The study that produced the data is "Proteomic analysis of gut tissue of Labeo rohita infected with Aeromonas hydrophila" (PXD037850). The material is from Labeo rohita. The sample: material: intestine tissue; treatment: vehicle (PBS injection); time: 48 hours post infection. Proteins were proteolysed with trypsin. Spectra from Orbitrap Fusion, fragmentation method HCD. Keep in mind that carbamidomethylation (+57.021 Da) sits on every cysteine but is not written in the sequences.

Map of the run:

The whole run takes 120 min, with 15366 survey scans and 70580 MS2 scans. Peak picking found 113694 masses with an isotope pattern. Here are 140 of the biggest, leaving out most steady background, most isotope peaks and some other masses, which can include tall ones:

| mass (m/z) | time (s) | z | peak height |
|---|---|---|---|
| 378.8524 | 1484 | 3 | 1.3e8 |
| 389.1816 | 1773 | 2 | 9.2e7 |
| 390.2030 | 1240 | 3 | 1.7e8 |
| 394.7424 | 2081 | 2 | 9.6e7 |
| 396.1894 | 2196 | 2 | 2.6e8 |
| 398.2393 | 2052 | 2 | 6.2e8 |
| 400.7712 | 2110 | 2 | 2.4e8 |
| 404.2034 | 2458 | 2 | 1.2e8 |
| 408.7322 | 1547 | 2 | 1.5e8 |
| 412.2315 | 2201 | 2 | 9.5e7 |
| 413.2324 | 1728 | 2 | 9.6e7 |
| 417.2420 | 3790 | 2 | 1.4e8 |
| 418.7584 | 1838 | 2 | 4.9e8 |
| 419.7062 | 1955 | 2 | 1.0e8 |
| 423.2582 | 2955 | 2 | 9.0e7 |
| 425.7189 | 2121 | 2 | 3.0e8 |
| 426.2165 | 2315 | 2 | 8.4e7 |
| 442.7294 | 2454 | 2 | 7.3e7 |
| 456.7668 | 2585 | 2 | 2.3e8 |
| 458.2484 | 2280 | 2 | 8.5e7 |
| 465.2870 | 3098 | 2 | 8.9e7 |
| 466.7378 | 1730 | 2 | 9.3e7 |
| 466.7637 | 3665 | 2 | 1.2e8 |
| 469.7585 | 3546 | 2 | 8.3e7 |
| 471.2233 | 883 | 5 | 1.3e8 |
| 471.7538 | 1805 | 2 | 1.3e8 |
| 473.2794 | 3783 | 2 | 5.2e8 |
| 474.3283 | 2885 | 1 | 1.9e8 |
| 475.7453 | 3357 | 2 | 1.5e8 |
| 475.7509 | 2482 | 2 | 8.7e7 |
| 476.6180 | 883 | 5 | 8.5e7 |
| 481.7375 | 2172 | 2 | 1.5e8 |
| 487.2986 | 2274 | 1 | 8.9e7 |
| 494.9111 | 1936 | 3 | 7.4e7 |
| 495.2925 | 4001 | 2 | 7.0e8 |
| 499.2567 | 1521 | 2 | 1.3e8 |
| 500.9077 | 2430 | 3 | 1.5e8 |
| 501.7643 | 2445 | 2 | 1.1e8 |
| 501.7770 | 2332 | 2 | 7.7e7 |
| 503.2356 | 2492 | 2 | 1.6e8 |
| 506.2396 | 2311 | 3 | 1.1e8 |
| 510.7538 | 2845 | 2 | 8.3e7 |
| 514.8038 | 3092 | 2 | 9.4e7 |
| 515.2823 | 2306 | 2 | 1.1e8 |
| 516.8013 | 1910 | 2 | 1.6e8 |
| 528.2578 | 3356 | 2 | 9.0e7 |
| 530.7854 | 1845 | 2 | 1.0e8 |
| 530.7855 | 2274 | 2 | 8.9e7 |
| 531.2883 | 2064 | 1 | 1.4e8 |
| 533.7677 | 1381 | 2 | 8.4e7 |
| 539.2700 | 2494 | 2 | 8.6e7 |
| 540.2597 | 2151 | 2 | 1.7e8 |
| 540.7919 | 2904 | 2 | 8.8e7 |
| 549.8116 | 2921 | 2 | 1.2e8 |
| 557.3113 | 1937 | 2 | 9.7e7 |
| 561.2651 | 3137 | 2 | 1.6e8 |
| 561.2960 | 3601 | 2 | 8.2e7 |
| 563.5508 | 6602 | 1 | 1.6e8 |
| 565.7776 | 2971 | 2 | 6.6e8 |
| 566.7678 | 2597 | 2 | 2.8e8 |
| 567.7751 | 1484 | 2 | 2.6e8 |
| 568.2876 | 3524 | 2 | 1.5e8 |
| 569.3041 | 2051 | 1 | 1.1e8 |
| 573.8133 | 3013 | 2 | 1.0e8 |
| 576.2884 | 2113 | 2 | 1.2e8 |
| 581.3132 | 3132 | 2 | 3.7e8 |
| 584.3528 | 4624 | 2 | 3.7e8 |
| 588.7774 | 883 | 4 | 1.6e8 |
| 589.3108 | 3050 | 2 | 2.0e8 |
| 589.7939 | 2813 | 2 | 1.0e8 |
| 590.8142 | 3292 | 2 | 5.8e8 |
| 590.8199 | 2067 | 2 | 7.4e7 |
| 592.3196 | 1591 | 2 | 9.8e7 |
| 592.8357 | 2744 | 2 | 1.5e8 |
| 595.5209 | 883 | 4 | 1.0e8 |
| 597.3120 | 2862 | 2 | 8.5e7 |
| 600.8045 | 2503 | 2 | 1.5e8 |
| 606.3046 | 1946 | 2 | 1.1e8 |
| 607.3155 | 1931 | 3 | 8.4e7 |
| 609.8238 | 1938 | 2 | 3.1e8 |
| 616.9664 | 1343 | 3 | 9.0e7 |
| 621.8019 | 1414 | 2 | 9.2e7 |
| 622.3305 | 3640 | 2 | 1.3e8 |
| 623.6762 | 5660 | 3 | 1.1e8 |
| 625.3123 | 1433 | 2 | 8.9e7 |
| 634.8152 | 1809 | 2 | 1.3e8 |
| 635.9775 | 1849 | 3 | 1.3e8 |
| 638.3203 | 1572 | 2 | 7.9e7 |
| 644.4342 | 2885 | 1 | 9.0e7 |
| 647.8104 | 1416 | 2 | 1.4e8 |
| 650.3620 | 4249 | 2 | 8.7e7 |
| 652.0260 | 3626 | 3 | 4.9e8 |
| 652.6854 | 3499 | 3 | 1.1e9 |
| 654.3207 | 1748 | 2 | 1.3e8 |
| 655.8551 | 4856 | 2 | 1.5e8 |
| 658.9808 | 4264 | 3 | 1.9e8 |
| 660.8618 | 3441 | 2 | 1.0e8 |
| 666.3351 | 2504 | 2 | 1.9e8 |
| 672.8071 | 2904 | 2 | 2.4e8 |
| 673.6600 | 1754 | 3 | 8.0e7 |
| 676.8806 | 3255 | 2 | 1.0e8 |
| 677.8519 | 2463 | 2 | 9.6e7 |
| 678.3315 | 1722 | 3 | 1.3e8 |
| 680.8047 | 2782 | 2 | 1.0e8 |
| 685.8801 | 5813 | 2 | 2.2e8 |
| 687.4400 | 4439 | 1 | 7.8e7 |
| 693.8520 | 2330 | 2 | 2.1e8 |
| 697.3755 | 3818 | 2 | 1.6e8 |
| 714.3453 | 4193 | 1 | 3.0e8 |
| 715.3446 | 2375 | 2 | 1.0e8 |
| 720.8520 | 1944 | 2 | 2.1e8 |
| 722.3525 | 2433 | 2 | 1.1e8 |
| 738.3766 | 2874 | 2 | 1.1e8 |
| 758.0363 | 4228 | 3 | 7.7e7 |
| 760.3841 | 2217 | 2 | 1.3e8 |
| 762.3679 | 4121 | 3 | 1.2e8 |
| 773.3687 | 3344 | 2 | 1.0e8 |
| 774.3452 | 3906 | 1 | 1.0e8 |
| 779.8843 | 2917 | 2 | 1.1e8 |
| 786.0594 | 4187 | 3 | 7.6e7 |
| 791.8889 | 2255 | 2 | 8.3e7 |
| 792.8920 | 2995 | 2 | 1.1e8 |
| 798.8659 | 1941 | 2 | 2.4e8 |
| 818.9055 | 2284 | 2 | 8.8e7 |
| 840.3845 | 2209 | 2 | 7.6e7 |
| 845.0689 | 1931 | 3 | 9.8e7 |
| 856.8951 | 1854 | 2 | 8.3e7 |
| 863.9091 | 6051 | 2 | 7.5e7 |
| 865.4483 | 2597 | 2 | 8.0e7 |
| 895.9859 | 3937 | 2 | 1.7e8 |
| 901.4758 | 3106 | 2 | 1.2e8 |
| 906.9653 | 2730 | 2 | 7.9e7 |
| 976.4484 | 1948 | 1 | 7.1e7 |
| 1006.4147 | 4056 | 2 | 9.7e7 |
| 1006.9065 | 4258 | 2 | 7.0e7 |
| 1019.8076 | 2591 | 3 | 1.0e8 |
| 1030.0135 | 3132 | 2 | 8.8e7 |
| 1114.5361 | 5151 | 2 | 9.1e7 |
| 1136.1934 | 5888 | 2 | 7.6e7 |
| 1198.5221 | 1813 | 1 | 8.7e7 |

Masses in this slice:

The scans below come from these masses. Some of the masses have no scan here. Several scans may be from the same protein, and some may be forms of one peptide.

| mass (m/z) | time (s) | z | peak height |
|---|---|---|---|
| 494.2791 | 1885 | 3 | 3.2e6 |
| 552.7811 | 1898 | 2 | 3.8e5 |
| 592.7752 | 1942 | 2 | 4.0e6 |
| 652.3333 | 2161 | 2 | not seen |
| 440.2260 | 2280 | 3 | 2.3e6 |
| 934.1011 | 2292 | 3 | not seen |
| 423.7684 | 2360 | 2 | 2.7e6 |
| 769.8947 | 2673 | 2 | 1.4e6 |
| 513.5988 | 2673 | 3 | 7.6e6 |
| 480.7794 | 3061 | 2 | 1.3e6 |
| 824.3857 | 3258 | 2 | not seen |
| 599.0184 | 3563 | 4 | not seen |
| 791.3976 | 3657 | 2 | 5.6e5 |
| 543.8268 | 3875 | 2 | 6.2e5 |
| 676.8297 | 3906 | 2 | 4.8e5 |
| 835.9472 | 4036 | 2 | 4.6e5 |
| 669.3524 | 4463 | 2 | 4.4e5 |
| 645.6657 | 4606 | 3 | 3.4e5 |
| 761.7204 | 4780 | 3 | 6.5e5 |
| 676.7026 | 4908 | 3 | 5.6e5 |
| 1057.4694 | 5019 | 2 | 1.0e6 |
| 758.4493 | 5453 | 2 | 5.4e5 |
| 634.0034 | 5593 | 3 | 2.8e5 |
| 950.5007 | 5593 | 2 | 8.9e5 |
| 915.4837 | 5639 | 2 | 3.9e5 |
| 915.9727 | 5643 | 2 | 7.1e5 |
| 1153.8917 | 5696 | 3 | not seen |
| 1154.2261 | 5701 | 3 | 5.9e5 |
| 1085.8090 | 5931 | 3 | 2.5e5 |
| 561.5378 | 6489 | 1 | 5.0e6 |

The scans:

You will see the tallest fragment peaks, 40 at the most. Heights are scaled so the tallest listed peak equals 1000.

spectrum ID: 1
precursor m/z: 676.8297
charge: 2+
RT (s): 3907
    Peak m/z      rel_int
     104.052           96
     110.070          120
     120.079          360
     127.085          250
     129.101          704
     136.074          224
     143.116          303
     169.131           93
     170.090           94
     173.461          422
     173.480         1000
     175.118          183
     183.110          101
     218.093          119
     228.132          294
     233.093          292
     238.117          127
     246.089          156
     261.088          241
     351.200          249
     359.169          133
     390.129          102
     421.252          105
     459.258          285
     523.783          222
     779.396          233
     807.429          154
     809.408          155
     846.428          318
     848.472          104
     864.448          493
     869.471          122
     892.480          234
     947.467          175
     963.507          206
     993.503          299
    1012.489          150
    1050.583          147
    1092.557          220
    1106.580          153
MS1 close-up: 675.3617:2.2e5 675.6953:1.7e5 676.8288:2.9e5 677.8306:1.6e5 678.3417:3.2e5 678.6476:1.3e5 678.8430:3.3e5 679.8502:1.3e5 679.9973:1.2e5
Interpreted peaks: y1+ at 175.118 | y6+ at 779.396 | y7+ at 892.480 | y8+ at 963.507 | y9+ at 1092.557 | b2+ at 261.088 | b3+ at 390.129 | a2+ at 233.093 | Imm-M at 104.052 | Imm-Y at 136.074
ID: MEEALDNYVIR
Confidence: 0.99
From: Propionyl-CoA carboxylase alpha chain, mitochondrial (ROHU_013702, A0A498L3R2)
Likely interfering peptide: IKPKPSADVNIGSALDFVR/3 at m/z 676.38, with y3+ at 421.252 | y7+ at 807.429 | y8+ at 864.448 | b10+ at 1050.583

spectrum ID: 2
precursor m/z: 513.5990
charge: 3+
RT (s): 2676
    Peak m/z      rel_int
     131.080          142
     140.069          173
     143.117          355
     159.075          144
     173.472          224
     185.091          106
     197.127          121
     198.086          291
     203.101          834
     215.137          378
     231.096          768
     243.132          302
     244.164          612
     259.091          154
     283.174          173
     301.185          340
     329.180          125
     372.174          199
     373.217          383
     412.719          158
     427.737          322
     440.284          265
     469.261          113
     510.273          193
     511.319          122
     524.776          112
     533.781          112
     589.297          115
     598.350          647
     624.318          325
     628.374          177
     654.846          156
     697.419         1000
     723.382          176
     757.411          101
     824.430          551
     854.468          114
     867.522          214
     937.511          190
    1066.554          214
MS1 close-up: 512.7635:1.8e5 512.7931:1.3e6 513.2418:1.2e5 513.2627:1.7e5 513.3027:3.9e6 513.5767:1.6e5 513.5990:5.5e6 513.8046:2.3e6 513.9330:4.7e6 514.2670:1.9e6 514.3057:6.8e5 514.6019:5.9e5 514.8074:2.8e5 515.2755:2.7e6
Interpreted peaks: y3+ at 373.217 | y4+ at 510.273 | y5+ at 624.318 | y6+ at 723.382 | y7+ at 824.430 | y7++ at 412.719 | y8+ at 937.511 | y8++ at 469.261 | y9+ at 1066.554 | y9++ at 533.781 | y11++ at 654.846 | b2+ at 231.096 | y9-H2O++ at 524.776 | y10-H2O++ at 589.297 | a2+ at 203.101 | ELE internal at 372.174
ID: TELEEITVNHPTR
Confidence: 0.99
From: NADH-cytochrome b5 reductase (ROHU_025578, A0A498MRR5)
Likely interfering peptide: GTGIVSAPVPK/2 at m/z 513.30, with b2+ at 159.075 | y2+ at 244.164 | b4+ at 329.180 | y4+ at 440.284 | y5+ at 511.319 | y6+ at 598.350 | y7+ at 697.419 | y9+ at 867.522

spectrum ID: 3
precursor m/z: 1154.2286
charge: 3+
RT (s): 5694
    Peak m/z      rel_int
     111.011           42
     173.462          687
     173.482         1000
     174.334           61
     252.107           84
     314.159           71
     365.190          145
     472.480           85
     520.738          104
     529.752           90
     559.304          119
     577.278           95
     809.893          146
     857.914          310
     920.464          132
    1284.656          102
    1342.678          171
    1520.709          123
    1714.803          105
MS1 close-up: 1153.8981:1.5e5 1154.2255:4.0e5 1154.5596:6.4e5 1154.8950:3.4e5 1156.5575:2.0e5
Interpreted peaks: y13+ at 1520.709 | y15+ at 1714.803 | y15++ at 857.914 | b2+ at 252.107 | b3+ at 365.190 | b5+ at 559.304 | b10++ at 529.752 | b12+ at 1284.656 | b10-H2O++ at 520.738 | b11-H2O++ at 577.278
ID: NHLPPPADDTLILMCGPPPMIQFACNPSLDK with an M+1 precursor
Confidence: 0.60
From: NADH-cytochrome b5 reductase (ROHU_025578, A0A498MRR5), if the peptide is right

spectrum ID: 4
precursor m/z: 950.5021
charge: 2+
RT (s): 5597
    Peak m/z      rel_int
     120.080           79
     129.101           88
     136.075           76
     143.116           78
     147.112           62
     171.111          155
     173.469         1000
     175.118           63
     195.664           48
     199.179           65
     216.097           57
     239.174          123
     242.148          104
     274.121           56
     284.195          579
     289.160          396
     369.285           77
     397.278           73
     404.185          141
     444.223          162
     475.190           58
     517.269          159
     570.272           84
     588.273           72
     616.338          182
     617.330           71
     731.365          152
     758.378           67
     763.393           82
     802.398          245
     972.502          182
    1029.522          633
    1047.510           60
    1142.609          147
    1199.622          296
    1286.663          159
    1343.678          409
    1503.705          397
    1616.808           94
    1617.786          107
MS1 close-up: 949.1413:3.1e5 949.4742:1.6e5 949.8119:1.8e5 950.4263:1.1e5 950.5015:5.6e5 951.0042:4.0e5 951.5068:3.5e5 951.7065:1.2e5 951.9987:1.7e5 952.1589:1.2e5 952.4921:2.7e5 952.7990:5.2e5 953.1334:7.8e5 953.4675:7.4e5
Interpreted peaks: y1+ at 175.118 | y2+ at 289.160 | y3+ at 404.185 | y4+ at 517.269 | y5+ at 616.338 | y6+ at 731.365 | y7+ at 802.398 | y9+ at 972.502 | y10+ at 1029.522 | y11+ at 1142.609 | y12+ at 1199.622 | y13+ at 1286.663 | y14+ at 1343.678 | y15+ at 1503.705 | y16+ at 1616.808 | b2+ at 171.111 | b3+ at 284.195 | b4+ at 397.278 | b8+ at 758.378 | a2+ at 143.116 | a4+ at 369.285 | GLA internal at 242.148 | IC internal at 274.121 | IICG internal at 444.223
ID: VAIICGSGLGGLADVLDNR
Confidence: 0.99
From: Purine nucleoside phosphorylase (ROHU_026354, A0A498MDC3)

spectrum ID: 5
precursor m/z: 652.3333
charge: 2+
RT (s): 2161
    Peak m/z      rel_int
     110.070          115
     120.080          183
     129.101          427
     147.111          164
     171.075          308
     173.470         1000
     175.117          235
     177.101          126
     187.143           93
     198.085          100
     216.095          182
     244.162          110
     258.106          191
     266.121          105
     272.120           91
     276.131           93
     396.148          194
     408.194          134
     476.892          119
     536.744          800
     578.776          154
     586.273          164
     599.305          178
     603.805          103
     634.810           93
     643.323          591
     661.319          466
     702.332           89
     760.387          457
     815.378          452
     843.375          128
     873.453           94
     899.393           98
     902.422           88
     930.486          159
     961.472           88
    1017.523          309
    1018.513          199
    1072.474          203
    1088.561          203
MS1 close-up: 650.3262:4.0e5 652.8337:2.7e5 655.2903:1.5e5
Interpreted peaks: y1+ at 175.117 | y6+ at 661.319 | y7+ at 760.387 | y9+ at 930.486 | y10+ at 1017.523 | y11+ at 1088.561 | b2+ at 216.095 | b2-H2O+ at 198.085 | prec-H2O++ at 643.323
ID: QSASGLVGQETAR
Confidence: 0.99
From: RuvB-like helicase (ROHU_013238, A0A498L6Q9)

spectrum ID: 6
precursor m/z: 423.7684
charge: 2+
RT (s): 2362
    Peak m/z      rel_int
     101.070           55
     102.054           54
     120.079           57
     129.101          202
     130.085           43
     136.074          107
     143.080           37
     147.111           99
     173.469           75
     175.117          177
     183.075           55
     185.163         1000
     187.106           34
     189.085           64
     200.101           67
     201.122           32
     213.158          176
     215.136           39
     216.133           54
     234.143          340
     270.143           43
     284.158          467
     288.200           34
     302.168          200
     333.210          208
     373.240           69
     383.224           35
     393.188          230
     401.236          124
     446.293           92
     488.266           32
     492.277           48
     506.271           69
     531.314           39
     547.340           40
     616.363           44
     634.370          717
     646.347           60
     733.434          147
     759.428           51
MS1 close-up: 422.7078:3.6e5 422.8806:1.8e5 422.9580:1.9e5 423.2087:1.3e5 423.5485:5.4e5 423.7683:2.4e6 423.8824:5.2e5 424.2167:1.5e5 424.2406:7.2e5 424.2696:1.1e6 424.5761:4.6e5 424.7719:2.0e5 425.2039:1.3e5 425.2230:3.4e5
Interpreted peaks: y1+ at 147.111 | y2+ at 234.143 | y3+ at 333.210 | y4+ at 446.293 | y5+ at 547.340 | y6+ at 634.370 | y7+ at 733.434 | b2+ at 213.158 | b4+ at 401.236 | y1-H2O+ at 129.101 | y1-NH3+ at 130.085 | y2-H2O+ at 216.133 | y4-NH3++ at 215.136 | y6-H2O+ at 616.363 | b4-H2O+ at 383.224 | a2+ at 185.163 | a4+ at 373.240 | VS internal at 187.106 | ST internal at 189.085 | STL-H2O internal at 284.158 | STL internal at 302.168
ID: LVSTLVSK
Confidence: 0.99
From: Purine nucleoside phosphorylase (ROHU_026354, A0A498MDC3)

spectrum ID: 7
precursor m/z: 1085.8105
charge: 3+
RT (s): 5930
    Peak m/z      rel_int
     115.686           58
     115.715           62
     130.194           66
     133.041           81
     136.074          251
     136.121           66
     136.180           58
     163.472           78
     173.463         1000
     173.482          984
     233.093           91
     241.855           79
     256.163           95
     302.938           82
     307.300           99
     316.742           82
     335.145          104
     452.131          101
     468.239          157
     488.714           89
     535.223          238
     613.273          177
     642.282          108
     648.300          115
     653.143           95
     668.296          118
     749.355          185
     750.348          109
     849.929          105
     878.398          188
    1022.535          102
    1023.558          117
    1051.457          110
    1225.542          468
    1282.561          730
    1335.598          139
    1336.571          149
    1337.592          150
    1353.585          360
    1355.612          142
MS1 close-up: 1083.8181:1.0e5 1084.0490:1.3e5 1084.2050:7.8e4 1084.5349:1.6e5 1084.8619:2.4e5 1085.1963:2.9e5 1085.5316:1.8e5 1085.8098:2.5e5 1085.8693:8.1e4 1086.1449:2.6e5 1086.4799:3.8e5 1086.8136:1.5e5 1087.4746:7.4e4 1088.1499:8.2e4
Interpreted peaks: y2+ at 335.145 | y4+ at 535.223 | y5+ at 648.300 | y6+ at 749.355 | y7+ at 878.398 | y10+ at 1225.542 | y10++ at 613.273 | y11+ at 1282.561 | y12+ at 1353.585 | y12-NH3+ at 1336.571 | y12-H2O++ at 668.296 | Imm-C(cam) at 133.041 | Imm-Y at 136.074
ID: ELGCDSFLQEGVYCMLAGPSYETIAECR
Confidence: 0.90
From: Purine nucleoside phosphorylase (ROHU_026354, A0A498MDC3)

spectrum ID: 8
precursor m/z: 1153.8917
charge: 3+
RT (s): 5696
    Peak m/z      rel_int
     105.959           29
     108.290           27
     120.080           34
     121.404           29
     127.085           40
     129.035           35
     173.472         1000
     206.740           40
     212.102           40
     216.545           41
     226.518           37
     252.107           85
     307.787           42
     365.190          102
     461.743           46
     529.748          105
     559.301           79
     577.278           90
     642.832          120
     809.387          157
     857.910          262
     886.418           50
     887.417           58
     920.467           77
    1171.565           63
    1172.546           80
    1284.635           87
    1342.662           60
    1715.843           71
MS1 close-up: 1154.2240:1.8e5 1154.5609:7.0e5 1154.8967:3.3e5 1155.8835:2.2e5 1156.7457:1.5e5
Interpreted peaks: y14++ at 809.387 | y15++ at 857.910 | y16++ at 886.418 | b2+ at 252.107 | b3+ at 365.190 | b5+ at 559.301 | b10++ at 529.748 | b11+ at 1171.565 | b12+ at 1284.635 | b12++ at 642.832 | b11-H2O++ at 577.278 | NP internal at 212.102 | Imm-F at 120.080
ID: NHLPPPADDTLILMCGPPPMIQFACNPSLDK
Confidence: 0.90
From: NADH-cytochrome b5 reductase (ROHU_025578, A0A498MRR5)

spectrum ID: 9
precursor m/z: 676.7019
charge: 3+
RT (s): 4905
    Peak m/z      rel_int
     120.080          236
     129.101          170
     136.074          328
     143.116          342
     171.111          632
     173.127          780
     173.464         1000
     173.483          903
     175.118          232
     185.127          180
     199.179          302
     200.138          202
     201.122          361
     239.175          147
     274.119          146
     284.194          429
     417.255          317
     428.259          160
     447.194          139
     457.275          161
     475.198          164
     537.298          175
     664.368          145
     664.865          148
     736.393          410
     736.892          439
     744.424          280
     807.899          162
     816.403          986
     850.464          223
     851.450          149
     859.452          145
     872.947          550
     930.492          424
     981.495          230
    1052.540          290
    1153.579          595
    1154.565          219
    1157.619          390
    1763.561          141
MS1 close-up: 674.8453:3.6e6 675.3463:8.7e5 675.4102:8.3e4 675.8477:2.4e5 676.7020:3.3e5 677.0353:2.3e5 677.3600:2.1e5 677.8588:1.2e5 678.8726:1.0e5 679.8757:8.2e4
Against scan 4, the neutral mass is about 128.09 Da heavier. Recurring here: that scan's b2+ and b3+. Moved by the same mass: that scan's y2+ to 417.255 (y3+ here), y5+ to 744.424 (y6+ here), y6+ to 859.452 (y7+ here), y7+ to 930.492 (y8+ here), y10+ to 1157.619 (y11+ here).
Interpreted peaks: y3+ at 417.255 | y6+ at 744.424 | y7+ at 859.452 | y8+ at 930.492 | y11+ at 1157.619 | y13++ at 664.368 | y15++ at 736.393 | y16++ at 816.403 | y17++ at 872.947 | b2+ at 171.111 | b3+ at 284.194 | y1-H2O+ at 129.101 | y16-NH3++ at 807.899 | a2+ at 143.116 | y13++ iso1 at 664.865 | y15++ iso1 at 736.892
ID: VAIICGSGLGGLADVLDNRK
Confidence: 0.99
From: Purine nucleoside phosphorylase (ROHU_026354, A0A498MDC3)

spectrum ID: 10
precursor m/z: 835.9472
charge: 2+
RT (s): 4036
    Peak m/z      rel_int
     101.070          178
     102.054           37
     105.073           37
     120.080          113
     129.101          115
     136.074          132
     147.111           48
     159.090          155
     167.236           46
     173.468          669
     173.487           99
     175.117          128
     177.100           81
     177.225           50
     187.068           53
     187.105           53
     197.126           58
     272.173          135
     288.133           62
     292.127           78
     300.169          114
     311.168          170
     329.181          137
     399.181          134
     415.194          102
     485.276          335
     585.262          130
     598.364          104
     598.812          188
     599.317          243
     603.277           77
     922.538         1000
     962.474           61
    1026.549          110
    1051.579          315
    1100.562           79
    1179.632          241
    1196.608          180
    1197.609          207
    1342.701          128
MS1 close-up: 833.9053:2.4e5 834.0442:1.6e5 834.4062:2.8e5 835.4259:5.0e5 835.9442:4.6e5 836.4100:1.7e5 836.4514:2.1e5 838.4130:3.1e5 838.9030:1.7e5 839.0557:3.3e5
Interpreted peaks: y1+ at 175.117 | y4+ at 485.276 | y5+ at 598.364 | y8+ at 922.538 | y9+ at 1051.579 | y10+ at 1179.632 | y11+ at 1342.701 | b3+ at 329.181 | b3-H2O+ at 311.168 | b5-NH3+ at 603.277 | QY internal at 292.127 | Imm-Q at 101.070 | Imm-E at 102.054 | Imm-Y at 136.074
ID: LSQYQEPLNLPNVR
Confidence: 0.99
From: Propionyl-CoA carboxylase alpha chain, mitochondrial (ROHU_013702, A0A498L3R2)

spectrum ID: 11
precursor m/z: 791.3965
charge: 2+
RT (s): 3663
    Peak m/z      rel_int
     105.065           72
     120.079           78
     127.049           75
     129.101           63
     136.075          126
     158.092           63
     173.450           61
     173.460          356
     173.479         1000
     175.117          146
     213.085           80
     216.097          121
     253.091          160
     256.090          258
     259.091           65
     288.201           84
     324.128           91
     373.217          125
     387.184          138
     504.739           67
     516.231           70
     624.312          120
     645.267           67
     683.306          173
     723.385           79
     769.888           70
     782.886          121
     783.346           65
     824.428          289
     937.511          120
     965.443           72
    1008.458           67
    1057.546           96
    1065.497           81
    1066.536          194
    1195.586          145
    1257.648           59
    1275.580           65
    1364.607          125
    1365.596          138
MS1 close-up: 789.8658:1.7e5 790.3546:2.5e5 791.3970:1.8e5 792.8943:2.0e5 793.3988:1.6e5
Relative to scan 2, this peptide measures about 43.00 Da heavier. Shared peaks include that scan's y3+, y5+, y6+, y7+, y8+ and y9+.
Interpreted peaks: y1+ at 175.117 | y3+ at 373.217 | y5+ at 624.312 | y6+ at 723.385 | y7+ at 824.428 | y8+ at 937.511 | y9+ at 1066.536 | y10+ at 1195.586 | b3+ at 387.184 | b4+ at 516.231 | b5+ at 645.267 | y1-NH3+ at 158.092 | b2-H2O+ at 256.090 | prec-NH3++ at 782.886
ID: (carb)-TELEEITVNHPTR
Confidence: 0.90
From: NADH-cytochrome b5 reductase (ROHU_025578, A0A498MRR5)

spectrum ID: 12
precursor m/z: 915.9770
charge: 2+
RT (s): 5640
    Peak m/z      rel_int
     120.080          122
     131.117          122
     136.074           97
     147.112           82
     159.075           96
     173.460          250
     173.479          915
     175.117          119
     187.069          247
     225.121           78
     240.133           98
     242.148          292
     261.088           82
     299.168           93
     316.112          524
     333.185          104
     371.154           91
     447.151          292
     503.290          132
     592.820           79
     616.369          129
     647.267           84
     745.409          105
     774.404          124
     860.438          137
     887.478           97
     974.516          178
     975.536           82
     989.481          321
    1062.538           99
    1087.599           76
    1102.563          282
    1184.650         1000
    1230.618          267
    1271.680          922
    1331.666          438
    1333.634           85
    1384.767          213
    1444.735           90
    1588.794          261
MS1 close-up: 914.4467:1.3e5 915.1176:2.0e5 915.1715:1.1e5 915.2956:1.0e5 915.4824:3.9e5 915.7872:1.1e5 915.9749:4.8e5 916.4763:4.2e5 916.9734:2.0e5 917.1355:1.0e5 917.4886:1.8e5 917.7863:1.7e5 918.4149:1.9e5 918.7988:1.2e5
Interpreted peaks: y1+ at 175.117 | y4+ at 503.290 | y5+ at 616.369 | y6+ at 745.409 | y7+ at 860.438 | y8+ at 989.481 | y9+ at 1102.563 | y10+ at 1230.618 | y11+ at 1331.666 | y12+ at 1444.735 | y14+ at 1588.794 | b2+ at 242.148 | b3+ at 299.168 | b2-NH3+ at 225.121
ID: LQGSLTQLEDELSQLR with an M+1 precursor
Confidence: 0.90
From: Keratin, type I cytoskeletal 18 (H4Q32_002545, A0ABQ8MNC7) (or a close relative)

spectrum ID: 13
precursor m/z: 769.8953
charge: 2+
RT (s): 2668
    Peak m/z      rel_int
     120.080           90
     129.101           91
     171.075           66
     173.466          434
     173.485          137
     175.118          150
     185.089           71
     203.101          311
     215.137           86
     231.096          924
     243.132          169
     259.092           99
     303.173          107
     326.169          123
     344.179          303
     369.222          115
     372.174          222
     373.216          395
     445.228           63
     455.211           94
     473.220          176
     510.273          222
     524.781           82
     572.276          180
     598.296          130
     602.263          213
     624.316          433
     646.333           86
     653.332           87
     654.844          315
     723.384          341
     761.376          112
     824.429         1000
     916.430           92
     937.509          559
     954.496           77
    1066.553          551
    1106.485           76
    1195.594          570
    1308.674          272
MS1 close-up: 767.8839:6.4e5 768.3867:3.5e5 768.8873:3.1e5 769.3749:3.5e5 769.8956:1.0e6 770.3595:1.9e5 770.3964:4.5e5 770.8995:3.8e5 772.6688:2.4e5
Same neutral mass as scan 2, at another charge and at about the same time. The peaks in common include scan 2's y3+, y4+, y5+, y6+, y7+, y8+, y9+ and y11++.
Interpreted peaks: y1+ at 175.118 | y3+ at 373.216 | y4+ at 510.273 | y5+ at 624.316 | y6+ at 723.384 | y7+ at 824.429 | y8+ at 937.509 | y9+ at 1066.553 | y10+ at 1195.594 | y10++ at 598.296 | y11+ at 1308.674 | y11++ at 654.844 | b2+ at 231.096 | b3+ at 344.179 | b4+ at 473.220 | b5+ at 602.263 | y11-NH3++ at 646.333 | b3-H2O+ at 326.169 | b4-H2O+ at 455.211 | a2+ at 203.101 | a4+ at 445.228 | prec-NH3++ at 761.376 | IT internal at 215.137 | EL internal at 243.132 | EE internal at 259.092 | ELE internal at 372.174
ID: TELEEITVNHPTR
Confidence: 0.99
From: NADH-cytochrome b5 reductase (ROHU_025578, A0A498MRR5)

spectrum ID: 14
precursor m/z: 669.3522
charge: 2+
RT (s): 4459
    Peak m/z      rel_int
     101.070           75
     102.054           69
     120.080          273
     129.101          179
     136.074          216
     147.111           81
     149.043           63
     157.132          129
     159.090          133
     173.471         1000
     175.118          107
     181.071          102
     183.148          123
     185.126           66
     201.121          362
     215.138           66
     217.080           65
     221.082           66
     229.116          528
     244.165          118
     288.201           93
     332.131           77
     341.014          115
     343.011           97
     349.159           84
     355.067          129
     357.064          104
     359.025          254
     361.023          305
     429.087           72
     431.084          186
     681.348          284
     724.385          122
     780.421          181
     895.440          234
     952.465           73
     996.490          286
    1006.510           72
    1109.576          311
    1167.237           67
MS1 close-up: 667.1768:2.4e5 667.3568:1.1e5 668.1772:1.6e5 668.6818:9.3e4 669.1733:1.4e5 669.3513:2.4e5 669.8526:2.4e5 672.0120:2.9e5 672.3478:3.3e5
Interpreted peaks: y1+ at 175.118 | y2+ at 288.201 | y5+ at 681.348 | y6+ at 780.421 | y7+ at 895.440 | y8+ at 996.490 | y9+ at 1109.576 | b2+ at 229.116 | a2+ at 201.121 | Imm-E at 102.054 | Imm-Y at 136.074
ID: VELTDVYTELR
Confidence: 0.99
From: Spectrin beta non-erythrocytic 5 (ROHU_007267, A0A498MEI2)

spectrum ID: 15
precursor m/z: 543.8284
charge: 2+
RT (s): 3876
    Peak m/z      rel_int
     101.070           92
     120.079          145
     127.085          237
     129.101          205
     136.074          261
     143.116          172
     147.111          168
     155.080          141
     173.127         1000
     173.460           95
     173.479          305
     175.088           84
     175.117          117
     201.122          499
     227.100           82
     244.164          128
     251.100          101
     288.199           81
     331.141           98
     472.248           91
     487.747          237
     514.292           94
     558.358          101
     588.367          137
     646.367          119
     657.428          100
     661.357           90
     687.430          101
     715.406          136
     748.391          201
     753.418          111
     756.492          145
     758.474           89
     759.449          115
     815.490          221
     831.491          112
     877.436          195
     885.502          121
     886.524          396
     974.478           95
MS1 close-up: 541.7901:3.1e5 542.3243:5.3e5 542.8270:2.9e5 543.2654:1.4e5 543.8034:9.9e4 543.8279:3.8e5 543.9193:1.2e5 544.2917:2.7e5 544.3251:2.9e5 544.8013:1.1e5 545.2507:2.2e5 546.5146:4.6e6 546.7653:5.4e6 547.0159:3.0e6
Interpreted peaks: y1+ at 147.111 | y5+ at 588.367 | y6+ at 687.430 | y7+ at 758.474 | y8+ at 815.490 | y9+ at 886.524 | b2+ at 201.122 | y1-H2O+ at 129.101 | a2+ at 173.127 | a3+ at 244.164 | Imm-Q at 101.070
ID: SLAGAVSLLQK
Confidence: 0.99
From: Spectrin beta non-erythrocytic 5 (ROHU_007267, A0A498MEI2)

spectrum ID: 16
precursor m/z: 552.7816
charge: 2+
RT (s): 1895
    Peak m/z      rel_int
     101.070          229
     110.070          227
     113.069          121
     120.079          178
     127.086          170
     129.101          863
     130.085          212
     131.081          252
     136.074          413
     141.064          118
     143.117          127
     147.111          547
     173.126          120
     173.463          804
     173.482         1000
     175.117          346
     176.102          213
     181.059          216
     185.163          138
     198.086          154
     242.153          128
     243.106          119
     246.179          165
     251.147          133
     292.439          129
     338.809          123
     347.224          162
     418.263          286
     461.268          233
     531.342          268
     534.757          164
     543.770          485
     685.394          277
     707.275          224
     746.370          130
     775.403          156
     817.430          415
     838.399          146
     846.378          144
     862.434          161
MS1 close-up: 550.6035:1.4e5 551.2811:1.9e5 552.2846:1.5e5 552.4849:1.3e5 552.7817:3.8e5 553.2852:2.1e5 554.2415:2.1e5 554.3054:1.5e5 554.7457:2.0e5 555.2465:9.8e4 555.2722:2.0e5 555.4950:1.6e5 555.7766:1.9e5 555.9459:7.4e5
Interpreted peaks: y1+ at 147.111 | y2+ at 246.179 | y3+ at 347.224 | y4+ at 418.263 | y5+ at 531.342 | y7+ at 775.403 | y8+ at 862.434 | b2+ at 243.106 | y1-H2O+ at 129.101 | y1-NH3+ at 130.085 | a1+ at 101.070 | prec-H2O++ at 543.770
ID: QNSDELATVK
Confidence: 0.99
From: Spectrin beta non-erythrocytic 5 (ROHU_007267, A0A498MEI2)

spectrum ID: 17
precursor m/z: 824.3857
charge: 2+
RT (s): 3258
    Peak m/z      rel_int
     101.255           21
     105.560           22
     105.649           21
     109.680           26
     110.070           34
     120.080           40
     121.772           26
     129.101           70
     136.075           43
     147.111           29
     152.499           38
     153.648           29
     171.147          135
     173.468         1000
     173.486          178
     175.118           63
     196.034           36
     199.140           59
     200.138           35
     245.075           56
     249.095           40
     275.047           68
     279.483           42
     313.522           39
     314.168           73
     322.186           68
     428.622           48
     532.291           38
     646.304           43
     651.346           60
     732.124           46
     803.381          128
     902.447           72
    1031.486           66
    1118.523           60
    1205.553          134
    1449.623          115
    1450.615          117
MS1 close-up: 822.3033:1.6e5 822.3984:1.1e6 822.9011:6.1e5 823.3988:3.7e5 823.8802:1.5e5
Interpreted peaks: y1+ at 175.118 | y6+ at 803.381 | y7+ at 902.447 | y8+ at 1031.486 | y9+ at 1118.523 | y10+ at 1205.553 | y12+ at 1449.623 | b2+ at 199.140 | b3+ at 314.168 | a2+ at 171.147 | y12+ iso1 at 1450.615
ID: VVDESSEVEQIEER
Confidence: 0.99
From: Keratin, type I cytoskeletal 18 (H4Q32_002545, A0ABQ8MNC7) (or a close relative)

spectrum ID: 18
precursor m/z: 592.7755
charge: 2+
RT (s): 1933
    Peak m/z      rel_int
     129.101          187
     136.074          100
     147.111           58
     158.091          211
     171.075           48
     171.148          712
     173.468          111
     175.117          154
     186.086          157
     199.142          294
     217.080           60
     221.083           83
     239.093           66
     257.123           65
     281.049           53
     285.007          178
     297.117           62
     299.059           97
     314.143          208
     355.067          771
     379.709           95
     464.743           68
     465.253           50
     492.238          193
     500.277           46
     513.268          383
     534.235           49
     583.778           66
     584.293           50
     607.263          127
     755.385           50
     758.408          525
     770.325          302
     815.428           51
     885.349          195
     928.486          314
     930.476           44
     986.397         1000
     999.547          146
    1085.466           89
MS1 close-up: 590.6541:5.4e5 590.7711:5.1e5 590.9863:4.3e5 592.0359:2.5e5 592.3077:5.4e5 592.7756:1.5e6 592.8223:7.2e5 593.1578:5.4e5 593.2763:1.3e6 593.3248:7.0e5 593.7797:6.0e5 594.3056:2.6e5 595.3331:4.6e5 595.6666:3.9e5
Interpreted peaks: y1+ at 175.117 | y4+ at 492.238 | y5+ at 607.263 | y6+ at 770.325 | y7+ at 885.349 | y8+ at 986.397 | y9+ at 1085.466 | b2+ at 199.142 | y1-NH3+ at 158.091 | y9-H2O++ at 534.235 | a2+ at 171.148 | TD internal at 217.080 | Imm-Y at 136.074
ID: VVTDYDSTER
Confidence: 0.99
From: Purine nucleoside phosphorylase (ROHU_026354, A0A498MDC3)

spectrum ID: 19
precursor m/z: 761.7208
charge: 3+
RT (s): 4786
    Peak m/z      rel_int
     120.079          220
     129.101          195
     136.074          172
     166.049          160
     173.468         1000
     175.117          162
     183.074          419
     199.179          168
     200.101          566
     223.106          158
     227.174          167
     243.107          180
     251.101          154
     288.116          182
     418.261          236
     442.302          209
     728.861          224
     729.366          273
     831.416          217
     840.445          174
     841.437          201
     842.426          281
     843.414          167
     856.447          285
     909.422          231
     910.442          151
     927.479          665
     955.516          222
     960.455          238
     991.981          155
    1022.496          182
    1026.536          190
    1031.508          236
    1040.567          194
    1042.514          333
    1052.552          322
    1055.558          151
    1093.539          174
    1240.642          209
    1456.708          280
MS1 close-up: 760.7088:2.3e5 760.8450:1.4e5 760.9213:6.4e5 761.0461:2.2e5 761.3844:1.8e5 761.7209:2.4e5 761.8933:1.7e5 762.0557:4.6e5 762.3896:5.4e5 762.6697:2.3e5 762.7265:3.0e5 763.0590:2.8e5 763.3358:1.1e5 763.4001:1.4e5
Interpreted peaks: y4+ at 418.261 | y8+ at 840.445 | y9+ at 927.479 | y10+ at 1040.567 | y12+ at 1240.642 | y14+ at 1456.708 | y14++ at 728.861 | y16++ at 842.426 | y19++ at 991.981 | y20++ at 1042.514 | b2+ at 200.101 | y1-H2O+ at 129.101 | y9-NH3+ at 910.442 | b2-NH3+ at 183.074 | TEG internal at 288.116 | y14++ iso1 at 729.366
ID: AQTEGINISEEALSHLGDIGTK
Confidence: 0.90
From: RuvB-like helicase (ROHU_013238, A0A498L6Q9)

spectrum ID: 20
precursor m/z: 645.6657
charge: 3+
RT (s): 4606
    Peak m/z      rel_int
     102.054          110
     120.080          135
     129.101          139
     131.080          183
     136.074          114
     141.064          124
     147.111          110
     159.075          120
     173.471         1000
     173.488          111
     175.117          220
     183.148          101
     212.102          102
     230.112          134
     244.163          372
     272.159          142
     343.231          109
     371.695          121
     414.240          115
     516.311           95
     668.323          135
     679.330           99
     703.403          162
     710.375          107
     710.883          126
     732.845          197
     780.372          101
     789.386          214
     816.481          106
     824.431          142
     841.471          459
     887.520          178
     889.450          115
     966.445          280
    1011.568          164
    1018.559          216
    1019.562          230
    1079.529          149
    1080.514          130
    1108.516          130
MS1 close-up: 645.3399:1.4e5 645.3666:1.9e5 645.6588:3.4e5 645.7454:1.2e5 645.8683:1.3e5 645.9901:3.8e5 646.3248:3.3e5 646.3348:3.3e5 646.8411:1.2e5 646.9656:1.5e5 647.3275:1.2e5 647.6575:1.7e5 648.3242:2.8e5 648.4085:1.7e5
Interpreted peaks: y1+ at 175.117 | y4+ at 516.311 | y7+ at 841.471 | y9+ at 1011.568 | y13++ at 710.375 | y15++ at 824.431 | b2+ at 159.075 | b2-H2O+ at 141.064 | a2+ at 131.080 | Imm-E at 102.054
ID: GTEDISSPHGIPLDLLDR
Confidence: 0.90
From: RuvB-like helicase (ROHU_013238, A0A498L6Q9)

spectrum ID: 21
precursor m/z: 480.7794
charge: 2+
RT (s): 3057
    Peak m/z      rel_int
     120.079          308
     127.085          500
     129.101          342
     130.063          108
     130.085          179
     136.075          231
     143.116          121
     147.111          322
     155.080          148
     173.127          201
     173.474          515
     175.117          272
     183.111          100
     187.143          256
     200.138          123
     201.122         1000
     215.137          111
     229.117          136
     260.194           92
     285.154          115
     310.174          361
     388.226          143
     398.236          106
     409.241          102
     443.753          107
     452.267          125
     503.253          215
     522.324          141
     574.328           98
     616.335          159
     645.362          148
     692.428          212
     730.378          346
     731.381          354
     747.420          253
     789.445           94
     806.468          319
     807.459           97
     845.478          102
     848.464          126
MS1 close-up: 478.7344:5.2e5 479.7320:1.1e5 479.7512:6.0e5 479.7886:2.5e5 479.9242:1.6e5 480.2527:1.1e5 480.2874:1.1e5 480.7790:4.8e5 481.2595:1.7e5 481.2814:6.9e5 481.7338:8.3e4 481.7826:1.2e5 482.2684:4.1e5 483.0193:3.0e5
Interpreted peaks: y1+ at 147.111 | y2+ at 310.174 | y3+ at 409.241 | y4+ at 522.324 | y6+ at 692.428 | y7+ at 806.468 | y8++ at 452.267 | b2+ at 155.080 | y1-H2O+ at 129.101 | y1-NH3+ at 130.085 | y7-NH3+ at 789.445 | y8-NH3++ at 443.753 | a2+ at 127.085 | NGL internal at 285.154 | NGLL internal at 398.236 | Imm-Y at 136.075
ID: GPNGLLVYK
Confidence: 0.99
From: NADH-cytochrome b5 reductase (ROHU_025578, A0A498MRR5)

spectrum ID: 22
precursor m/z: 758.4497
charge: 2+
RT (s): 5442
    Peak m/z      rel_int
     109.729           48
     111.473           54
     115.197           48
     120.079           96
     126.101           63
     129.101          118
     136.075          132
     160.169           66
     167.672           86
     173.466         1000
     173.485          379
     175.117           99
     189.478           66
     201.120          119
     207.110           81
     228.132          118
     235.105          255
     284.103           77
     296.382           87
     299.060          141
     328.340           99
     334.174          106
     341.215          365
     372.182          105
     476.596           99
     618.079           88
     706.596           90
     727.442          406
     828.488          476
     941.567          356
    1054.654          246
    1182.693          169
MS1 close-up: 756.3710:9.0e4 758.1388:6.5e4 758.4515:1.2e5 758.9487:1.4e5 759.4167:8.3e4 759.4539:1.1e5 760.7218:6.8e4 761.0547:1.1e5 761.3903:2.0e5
Interpreted peaks: y1+ at 175.117 | y7+ at 727.442 | y8+ at 828.488 | y9+ at 941.567 | y10+ at 1054.654 | b2+ at 235.105 | b3+ at 334.174 | a2+ at 207.110 | VQL internal at 341.215 | Imm-Y at 136.075
ID: YAVQLLTPASLLAR
Confidence: 0.99
From: RuvB-like helicase (ROHU_013238, A0A498L6Q9)

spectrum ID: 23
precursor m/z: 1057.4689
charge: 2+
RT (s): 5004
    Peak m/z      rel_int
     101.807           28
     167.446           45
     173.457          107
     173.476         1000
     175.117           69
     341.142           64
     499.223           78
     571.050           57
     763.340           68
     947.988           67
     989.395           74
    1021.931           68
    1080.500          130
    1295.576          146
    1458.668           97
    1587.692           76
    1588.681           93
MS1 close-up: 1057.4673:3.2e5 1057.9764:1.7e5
Interpreted peaks: y1+ at 175.117 | y6+ at 763.340 | y9+ at 1080.500 | y11+ at 1295.576 | y12+ at 1458.668 | y13+ at 1587.692 | y17++ at 1021.931 | b4+ at 341.142 | y13+ iso1 at 1588.681
ID: APDGWEYSQGFINEDMVR
Confidence: 0.90
From: NADH-cytochrome b5 reductase (ROHU_025578, A0A498MRR5)

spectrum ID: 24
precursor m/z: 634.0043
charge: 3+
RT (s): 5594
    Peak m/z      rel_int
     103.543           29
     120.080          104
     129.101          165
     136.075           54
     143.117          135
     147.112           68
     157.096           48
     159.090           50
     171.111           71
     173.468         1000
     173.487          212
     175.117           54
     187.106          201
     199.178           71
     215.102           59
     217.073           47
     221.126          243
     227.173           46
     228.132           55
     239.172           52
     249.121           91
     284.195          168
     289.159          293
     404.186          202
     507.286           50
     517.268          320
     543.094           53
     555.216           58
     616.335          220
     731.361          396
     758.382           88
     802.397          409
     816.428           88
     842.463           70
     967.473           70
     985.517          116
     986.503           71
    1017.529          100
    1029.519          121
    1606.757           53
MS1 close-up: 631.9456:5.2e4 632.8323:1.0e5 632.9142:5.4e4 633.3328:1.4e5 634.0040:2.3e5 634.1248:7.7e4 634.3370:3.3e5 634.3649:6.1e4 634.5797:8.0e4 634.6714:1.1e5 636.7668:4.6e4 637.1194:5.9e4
Same neutral mass as scan 4, at another charge and at about the same time. Recurring here: scan 4's y1+, y2+, y3+, y4+, y5+, y6+, y7+ and y10+.
Interpreted peaks: y1+ at 175.117 | y2+ at 289.159 | y3+ at 404.186 | y4+ at 517.268 | y5+ at 616.335 | y6+ at 731.361 | y7+ at 802.397 | y10+ at 1029.519 | b2+ at 171.111 | b3+ at 284.195 | b8+ at 758.382 | a2+ at 143.117 | DV-CO internal at 187.106 | II-CO internal at 199.178 | DV internal at 215.102 | II internal at 227.173 | GLG internal at 228.132
ID: VAIICGSGLGGLADVLDNR
Confidence: 0.99
From: Purine nucleoside phosphorylase (ROHU_026354, A0A498MDC3)

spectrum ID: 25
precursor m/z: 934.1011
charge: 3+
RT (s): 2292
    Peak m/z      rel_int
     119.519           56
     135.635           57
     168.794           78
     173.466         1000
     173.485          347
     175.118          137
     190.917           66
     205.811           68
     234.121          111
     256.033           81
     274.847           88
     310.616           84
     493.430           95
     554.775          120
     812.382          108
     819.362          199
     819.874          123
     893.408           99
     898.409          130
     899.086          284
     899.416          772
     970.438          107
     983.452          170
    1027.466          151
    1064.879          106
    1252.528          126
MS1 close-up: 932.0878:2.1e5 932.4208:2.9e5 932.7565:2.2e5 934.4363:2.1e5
Interpreted peaks: none made
ID: not identified

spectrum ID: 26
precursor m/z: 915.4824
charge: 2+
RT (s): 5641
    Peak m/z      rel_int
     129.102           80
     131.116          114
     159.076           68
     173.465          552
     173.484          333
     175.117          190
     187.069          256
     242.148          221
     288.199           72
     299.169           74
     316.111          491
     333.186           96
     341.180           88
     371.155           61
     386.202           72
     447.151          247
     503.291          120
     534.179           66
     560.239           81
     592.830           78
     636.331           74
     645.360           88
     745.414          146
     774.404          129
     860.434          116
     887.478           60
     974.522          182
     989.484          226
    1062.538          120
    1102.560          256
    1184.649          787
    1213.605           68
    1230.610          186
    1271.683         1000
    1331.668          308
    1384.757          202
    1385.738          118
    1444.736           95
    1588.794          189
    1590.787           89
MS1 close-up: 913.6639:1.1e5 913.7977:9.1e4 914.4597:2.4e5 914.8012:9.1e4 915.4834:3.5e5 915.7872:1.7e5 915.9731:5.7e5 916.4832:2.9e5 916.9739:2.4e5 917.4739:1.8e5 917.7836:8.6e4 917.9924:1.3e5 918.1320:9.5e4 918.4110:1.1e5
Interpreted peaks: y1+ at 175.117 | y2+ at 288.199 | y4+ at 503.291 | y6+ at 745.414 | y7+ at 860.434 | y8+ at 989.484 | y9+ at 1102.560 | y10+ at 1230.610 | y11+ at 1331.668 | y12+ at 1444.736 | y14+ at 1588.794 | b2+ at 242.148 | b3+ at 299.169 | b4+ at 386.202 | y10-NH3+ at 1213.605
ID: LQGSLTQLEDELSQLR
Confidence: 0.99
From: Keratin, type I cytoskeletal 18 (H4Q32_002545, A0ABQ8MNC7) (or a close relative)

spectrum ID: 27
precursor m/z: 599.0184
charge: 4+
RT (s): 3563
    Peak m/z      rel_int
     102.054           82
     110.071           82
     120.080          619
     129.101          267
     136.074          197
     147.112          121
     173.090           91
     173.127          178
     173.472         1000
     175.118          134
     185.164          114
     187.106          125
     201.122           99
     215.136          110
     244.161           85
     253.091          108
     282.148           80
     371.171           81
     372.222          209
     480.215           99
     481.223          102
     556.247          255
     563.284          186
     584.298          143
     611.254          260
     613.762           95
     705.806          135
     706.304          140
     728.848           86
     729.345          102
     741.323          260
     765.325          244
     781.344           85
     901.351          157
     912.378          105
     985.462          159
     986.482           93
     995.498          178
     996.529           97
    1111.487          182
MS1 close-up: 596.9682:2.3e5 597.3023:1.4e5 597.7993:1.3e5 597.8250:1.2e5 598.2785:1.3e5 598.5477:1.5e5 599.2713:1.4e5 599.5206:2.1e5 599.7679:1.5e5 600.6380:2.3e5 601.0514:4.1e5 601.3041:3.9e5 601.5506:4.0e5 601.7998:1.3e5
Interpreted peaks: y1+ at 175.118 | y6+ at 741.323 | y7+ at 901.351 | y9+ at 1111.487 | y9++ at 556.247 | y12++ at 705.806 | b2+ at 253.091 | b4+ at 480.215 | b5+ at 611.254 | b7+ at 765.325 | PLC internal at 371.171 | Imm-E at 102.054 | Imm-H at 110.071 | Imm-F at 120.080 | y12++ iso1 at 706.304
ID: DHINMPGFAGQNPLCGHNEER
Confidence: 0.90
From: Purine nucleoside phosphorylase (ROHU_026354, A0A498MDC3)

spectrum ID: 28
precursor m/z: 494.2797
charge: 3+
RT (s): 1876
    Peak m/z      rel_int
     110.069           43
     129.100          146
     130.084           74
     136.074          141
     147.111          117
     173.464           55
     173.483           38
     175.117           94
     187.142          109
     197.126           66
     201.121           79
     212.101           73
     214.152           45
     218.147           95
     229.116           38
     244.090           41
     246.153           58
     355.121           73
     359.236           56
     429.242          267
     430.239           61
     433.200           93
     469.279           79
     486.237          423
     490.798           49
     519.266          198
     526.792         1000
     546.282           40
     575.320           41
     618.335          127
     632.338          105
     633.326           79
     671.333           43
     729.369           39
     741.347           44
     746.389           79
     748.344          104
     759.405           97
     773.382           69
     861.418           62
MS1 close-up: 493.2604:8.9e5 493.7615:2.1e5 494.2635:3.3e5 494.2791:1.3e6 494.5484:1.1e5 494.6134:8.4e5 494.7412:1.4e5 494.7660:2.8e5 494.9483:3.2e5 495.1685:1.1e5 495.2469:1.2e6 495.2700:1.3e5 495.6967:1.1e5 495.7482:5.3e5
Interpreted peaks: y1+ at 147.111 | y2+ at 218.147 | y4+ at 429.242 | b8++ at 469.279 | b9++ at 526.792 | b10++ at 575.320 | b11++ at 632.338 | y1-H2O+ at 129.100 | y1-NH3+ at 130.084 | y2-NH3+ at 201.121 | PN internal at 212.101
ID: RRPAITLEDPNAK
Confidence: 0.90
From: NADH-cytochrome b5 reductase (ROHU_025578, A0A498MRR5)
Likely interfering peptide: QLDSLGNDK/2 at m/z 495.25, with y4+ at 433.200 | y5+ at 546.282 | y7+ at 748.344 | y8+ at 861.418

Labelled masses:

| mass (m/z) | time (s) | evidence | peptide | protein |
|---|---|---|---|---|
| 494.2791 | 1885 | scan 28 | RRPAITLEDPNAK | NADH-cytochrome b5 reductase (A0A498MRR5) |
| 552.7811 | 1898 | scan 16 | QNSDELATVK | Spectrin beta non-erythrocytic 5 (A0A498MEI2) |
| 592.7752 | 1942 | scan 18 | VVTDYDSTER | Purine nucleoside phosphorylase (A0A498MDC3) |
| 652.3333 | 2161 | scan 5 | QSASGLVGQETAR | RuvB-like helicase (A0A498L6Q9) |
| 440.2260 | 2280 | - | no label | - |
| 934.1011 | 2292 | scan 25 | no label | - |
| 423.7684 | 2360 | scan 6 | LVSTLVSK | Purine nucleoside phosphorylase (A0A498MDC3) |
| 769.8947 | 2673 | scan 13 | TELEEITVNHPTR | NADH-cytochrome b5 reductase (A0A498MRR5) |
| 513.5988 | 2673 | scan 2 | TELEEITVNHPTR | NADH-cytochrome b5 reductase (A0A498MRR5) |
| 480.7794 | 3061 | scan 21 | GPNGLLVYK | NADH-cytochrome b5 reductase (A0A498MRR5) |
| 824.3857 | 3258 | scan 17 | VVDESSEVEQIEER | Keratin, type I cytoskeletal 18 (A0ABQ8MNC7) (or a close relative) |
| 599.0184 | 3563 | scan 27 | DHINMPGFAGQNPLCGHNEER | Purine nucleoside phosphorylase (A0A498MDC3) |
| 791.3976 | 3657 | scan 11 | (carb)-TELEEITVNHPTR | NADH-cytochrome b5 reductase (A0A498MRR5) |
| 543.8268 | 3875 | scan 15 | SLAGAVSLLQK | Spectrin beta non-erythrocytic 5 (A0A498MEI2) |
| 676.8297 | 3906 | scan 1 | MEEALDNYVIR | Propionyl-CoA carboxylase alpha chain, mitochondrial (A0A498L3R2) |
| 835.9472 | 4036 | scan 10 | LSQYQEPLNLPNVR | Propionyl-CoA carboxylase alpha chain, mitochondrial (A0A498L3R2) |
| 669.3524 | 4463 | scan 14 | VELTDVYTELR | Spectrin beta non-erythrocytic 5 (A0A498MEI2) |
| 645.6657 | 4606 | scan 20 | GTEDISSPHGIPLDLLDR | RuvB-like helicase (A0A498L6Q9) |
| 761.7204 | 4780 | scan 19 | AQTEGINISEEALSHLGDIGTK | RuvB-like helicase (A0A498L6Q9) |
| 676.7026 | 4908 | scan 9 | VAIICGSGLGGLADVLDNRK | Purine nucleoside phosphorylase (A0A498MDC3) |
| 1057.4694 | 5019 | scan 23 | APDGWEYSQGFINEDMVR | NADH-cytochrome b5 reductase (A0A498MRR5) |
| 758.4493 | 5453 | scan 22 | YAVQLLTPASLLAR | RuvB-like helicase (A0A498L6Q9) |
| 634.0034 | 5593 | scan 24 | VAIICGSGLGGLADVLDNR | Purine nucleoside phosphorylase (A0A498MDC3) |
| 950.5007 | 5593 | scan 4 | VAIICGSGLGGLADVLDNR | Purine nucleoside phosphorylase (A0A498MDC3) |
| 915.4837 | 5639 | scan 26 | LQGSLTQLEDELSQLR | Keratin, type I cytoskeletal 18 (A0ABQ8MNC7) (or a close relative) |
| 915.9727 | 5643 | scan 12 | LQGSLTQLEDELSQLR with an M+1 precursor | Keratin, type I cytoskeletal 18 (A0ABQ8MNC7) (or a close relative) |
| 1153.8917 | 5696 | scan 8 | NHLPPPADDTLILMCGPPPMIQFACNPSLDK | NADH-cytochrome b5 reductase (A0A498MRR5) |
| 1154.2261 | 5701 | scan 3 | NHLPPPADDTLILMCGPPPMIQFACNPSLDK with an M+1 precursor (uncertain) | NADH-cytochrome b5 reductase (A0A498MRR5), if the peptide is right |
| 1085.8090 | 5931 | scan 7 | ELGCDSFLQEGVYCMLAGPSYETIAECR | Purine nucleoside phosphorylase (A0A498MDC3) |
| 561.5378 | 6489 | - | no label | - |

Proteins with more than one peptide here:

- Scans 1 and 10: 2 peptides of Propionyl-CoA carboxylase alpha chain, mitochondrial (ROHU_013702, A0A498L3R2). These scans cover residues 776-789 and 825-835 of its 1087 residues.
- Scans 2, 8, 11, 13, 21, 23 and 28: 5 peptides of NADH-cytochrome b5 reductase (ROHU_025578, A0A498MRR5). These scans cover residues 31-43, 145-153, 221-233 and 243-291 of its 302 residues. Scan 3 may belong here too.
- Scans 4, 6, 7, 9, 18, 24 and 27: 6 peptides of Purine nucleoside phosphorylase (ROHU_026354, A0A498MDC3). These scans cover residues 31-50, 138-158, 184-211, 249-258 and 278-285 of its 286 residues.
- Scans 5, 19, 20 and 22: 4 peptides of RuvB-like helicase (ROHU_013238, A0A498L6Q9). These scans cover residues 34-46, 340-357, 379-400 and 405-418 of its 456 residues.
- Scans 12, 17 and 26: 2 peptides of Keratin, type I cytoskeletal 18 (H4Q32_002545, A0ABQ8MNC7). These scans cover residues 330-345 and 412-425 of its 466 residues.
- Scans 14, 15 and 16: 3 peptides of Spectrin beta non-erythrocytic 5 (ROHU_007267, A0A498MEI2). These scans cover residues 44-54, 1619-1629 and 2419-2428 of its 4061 residues.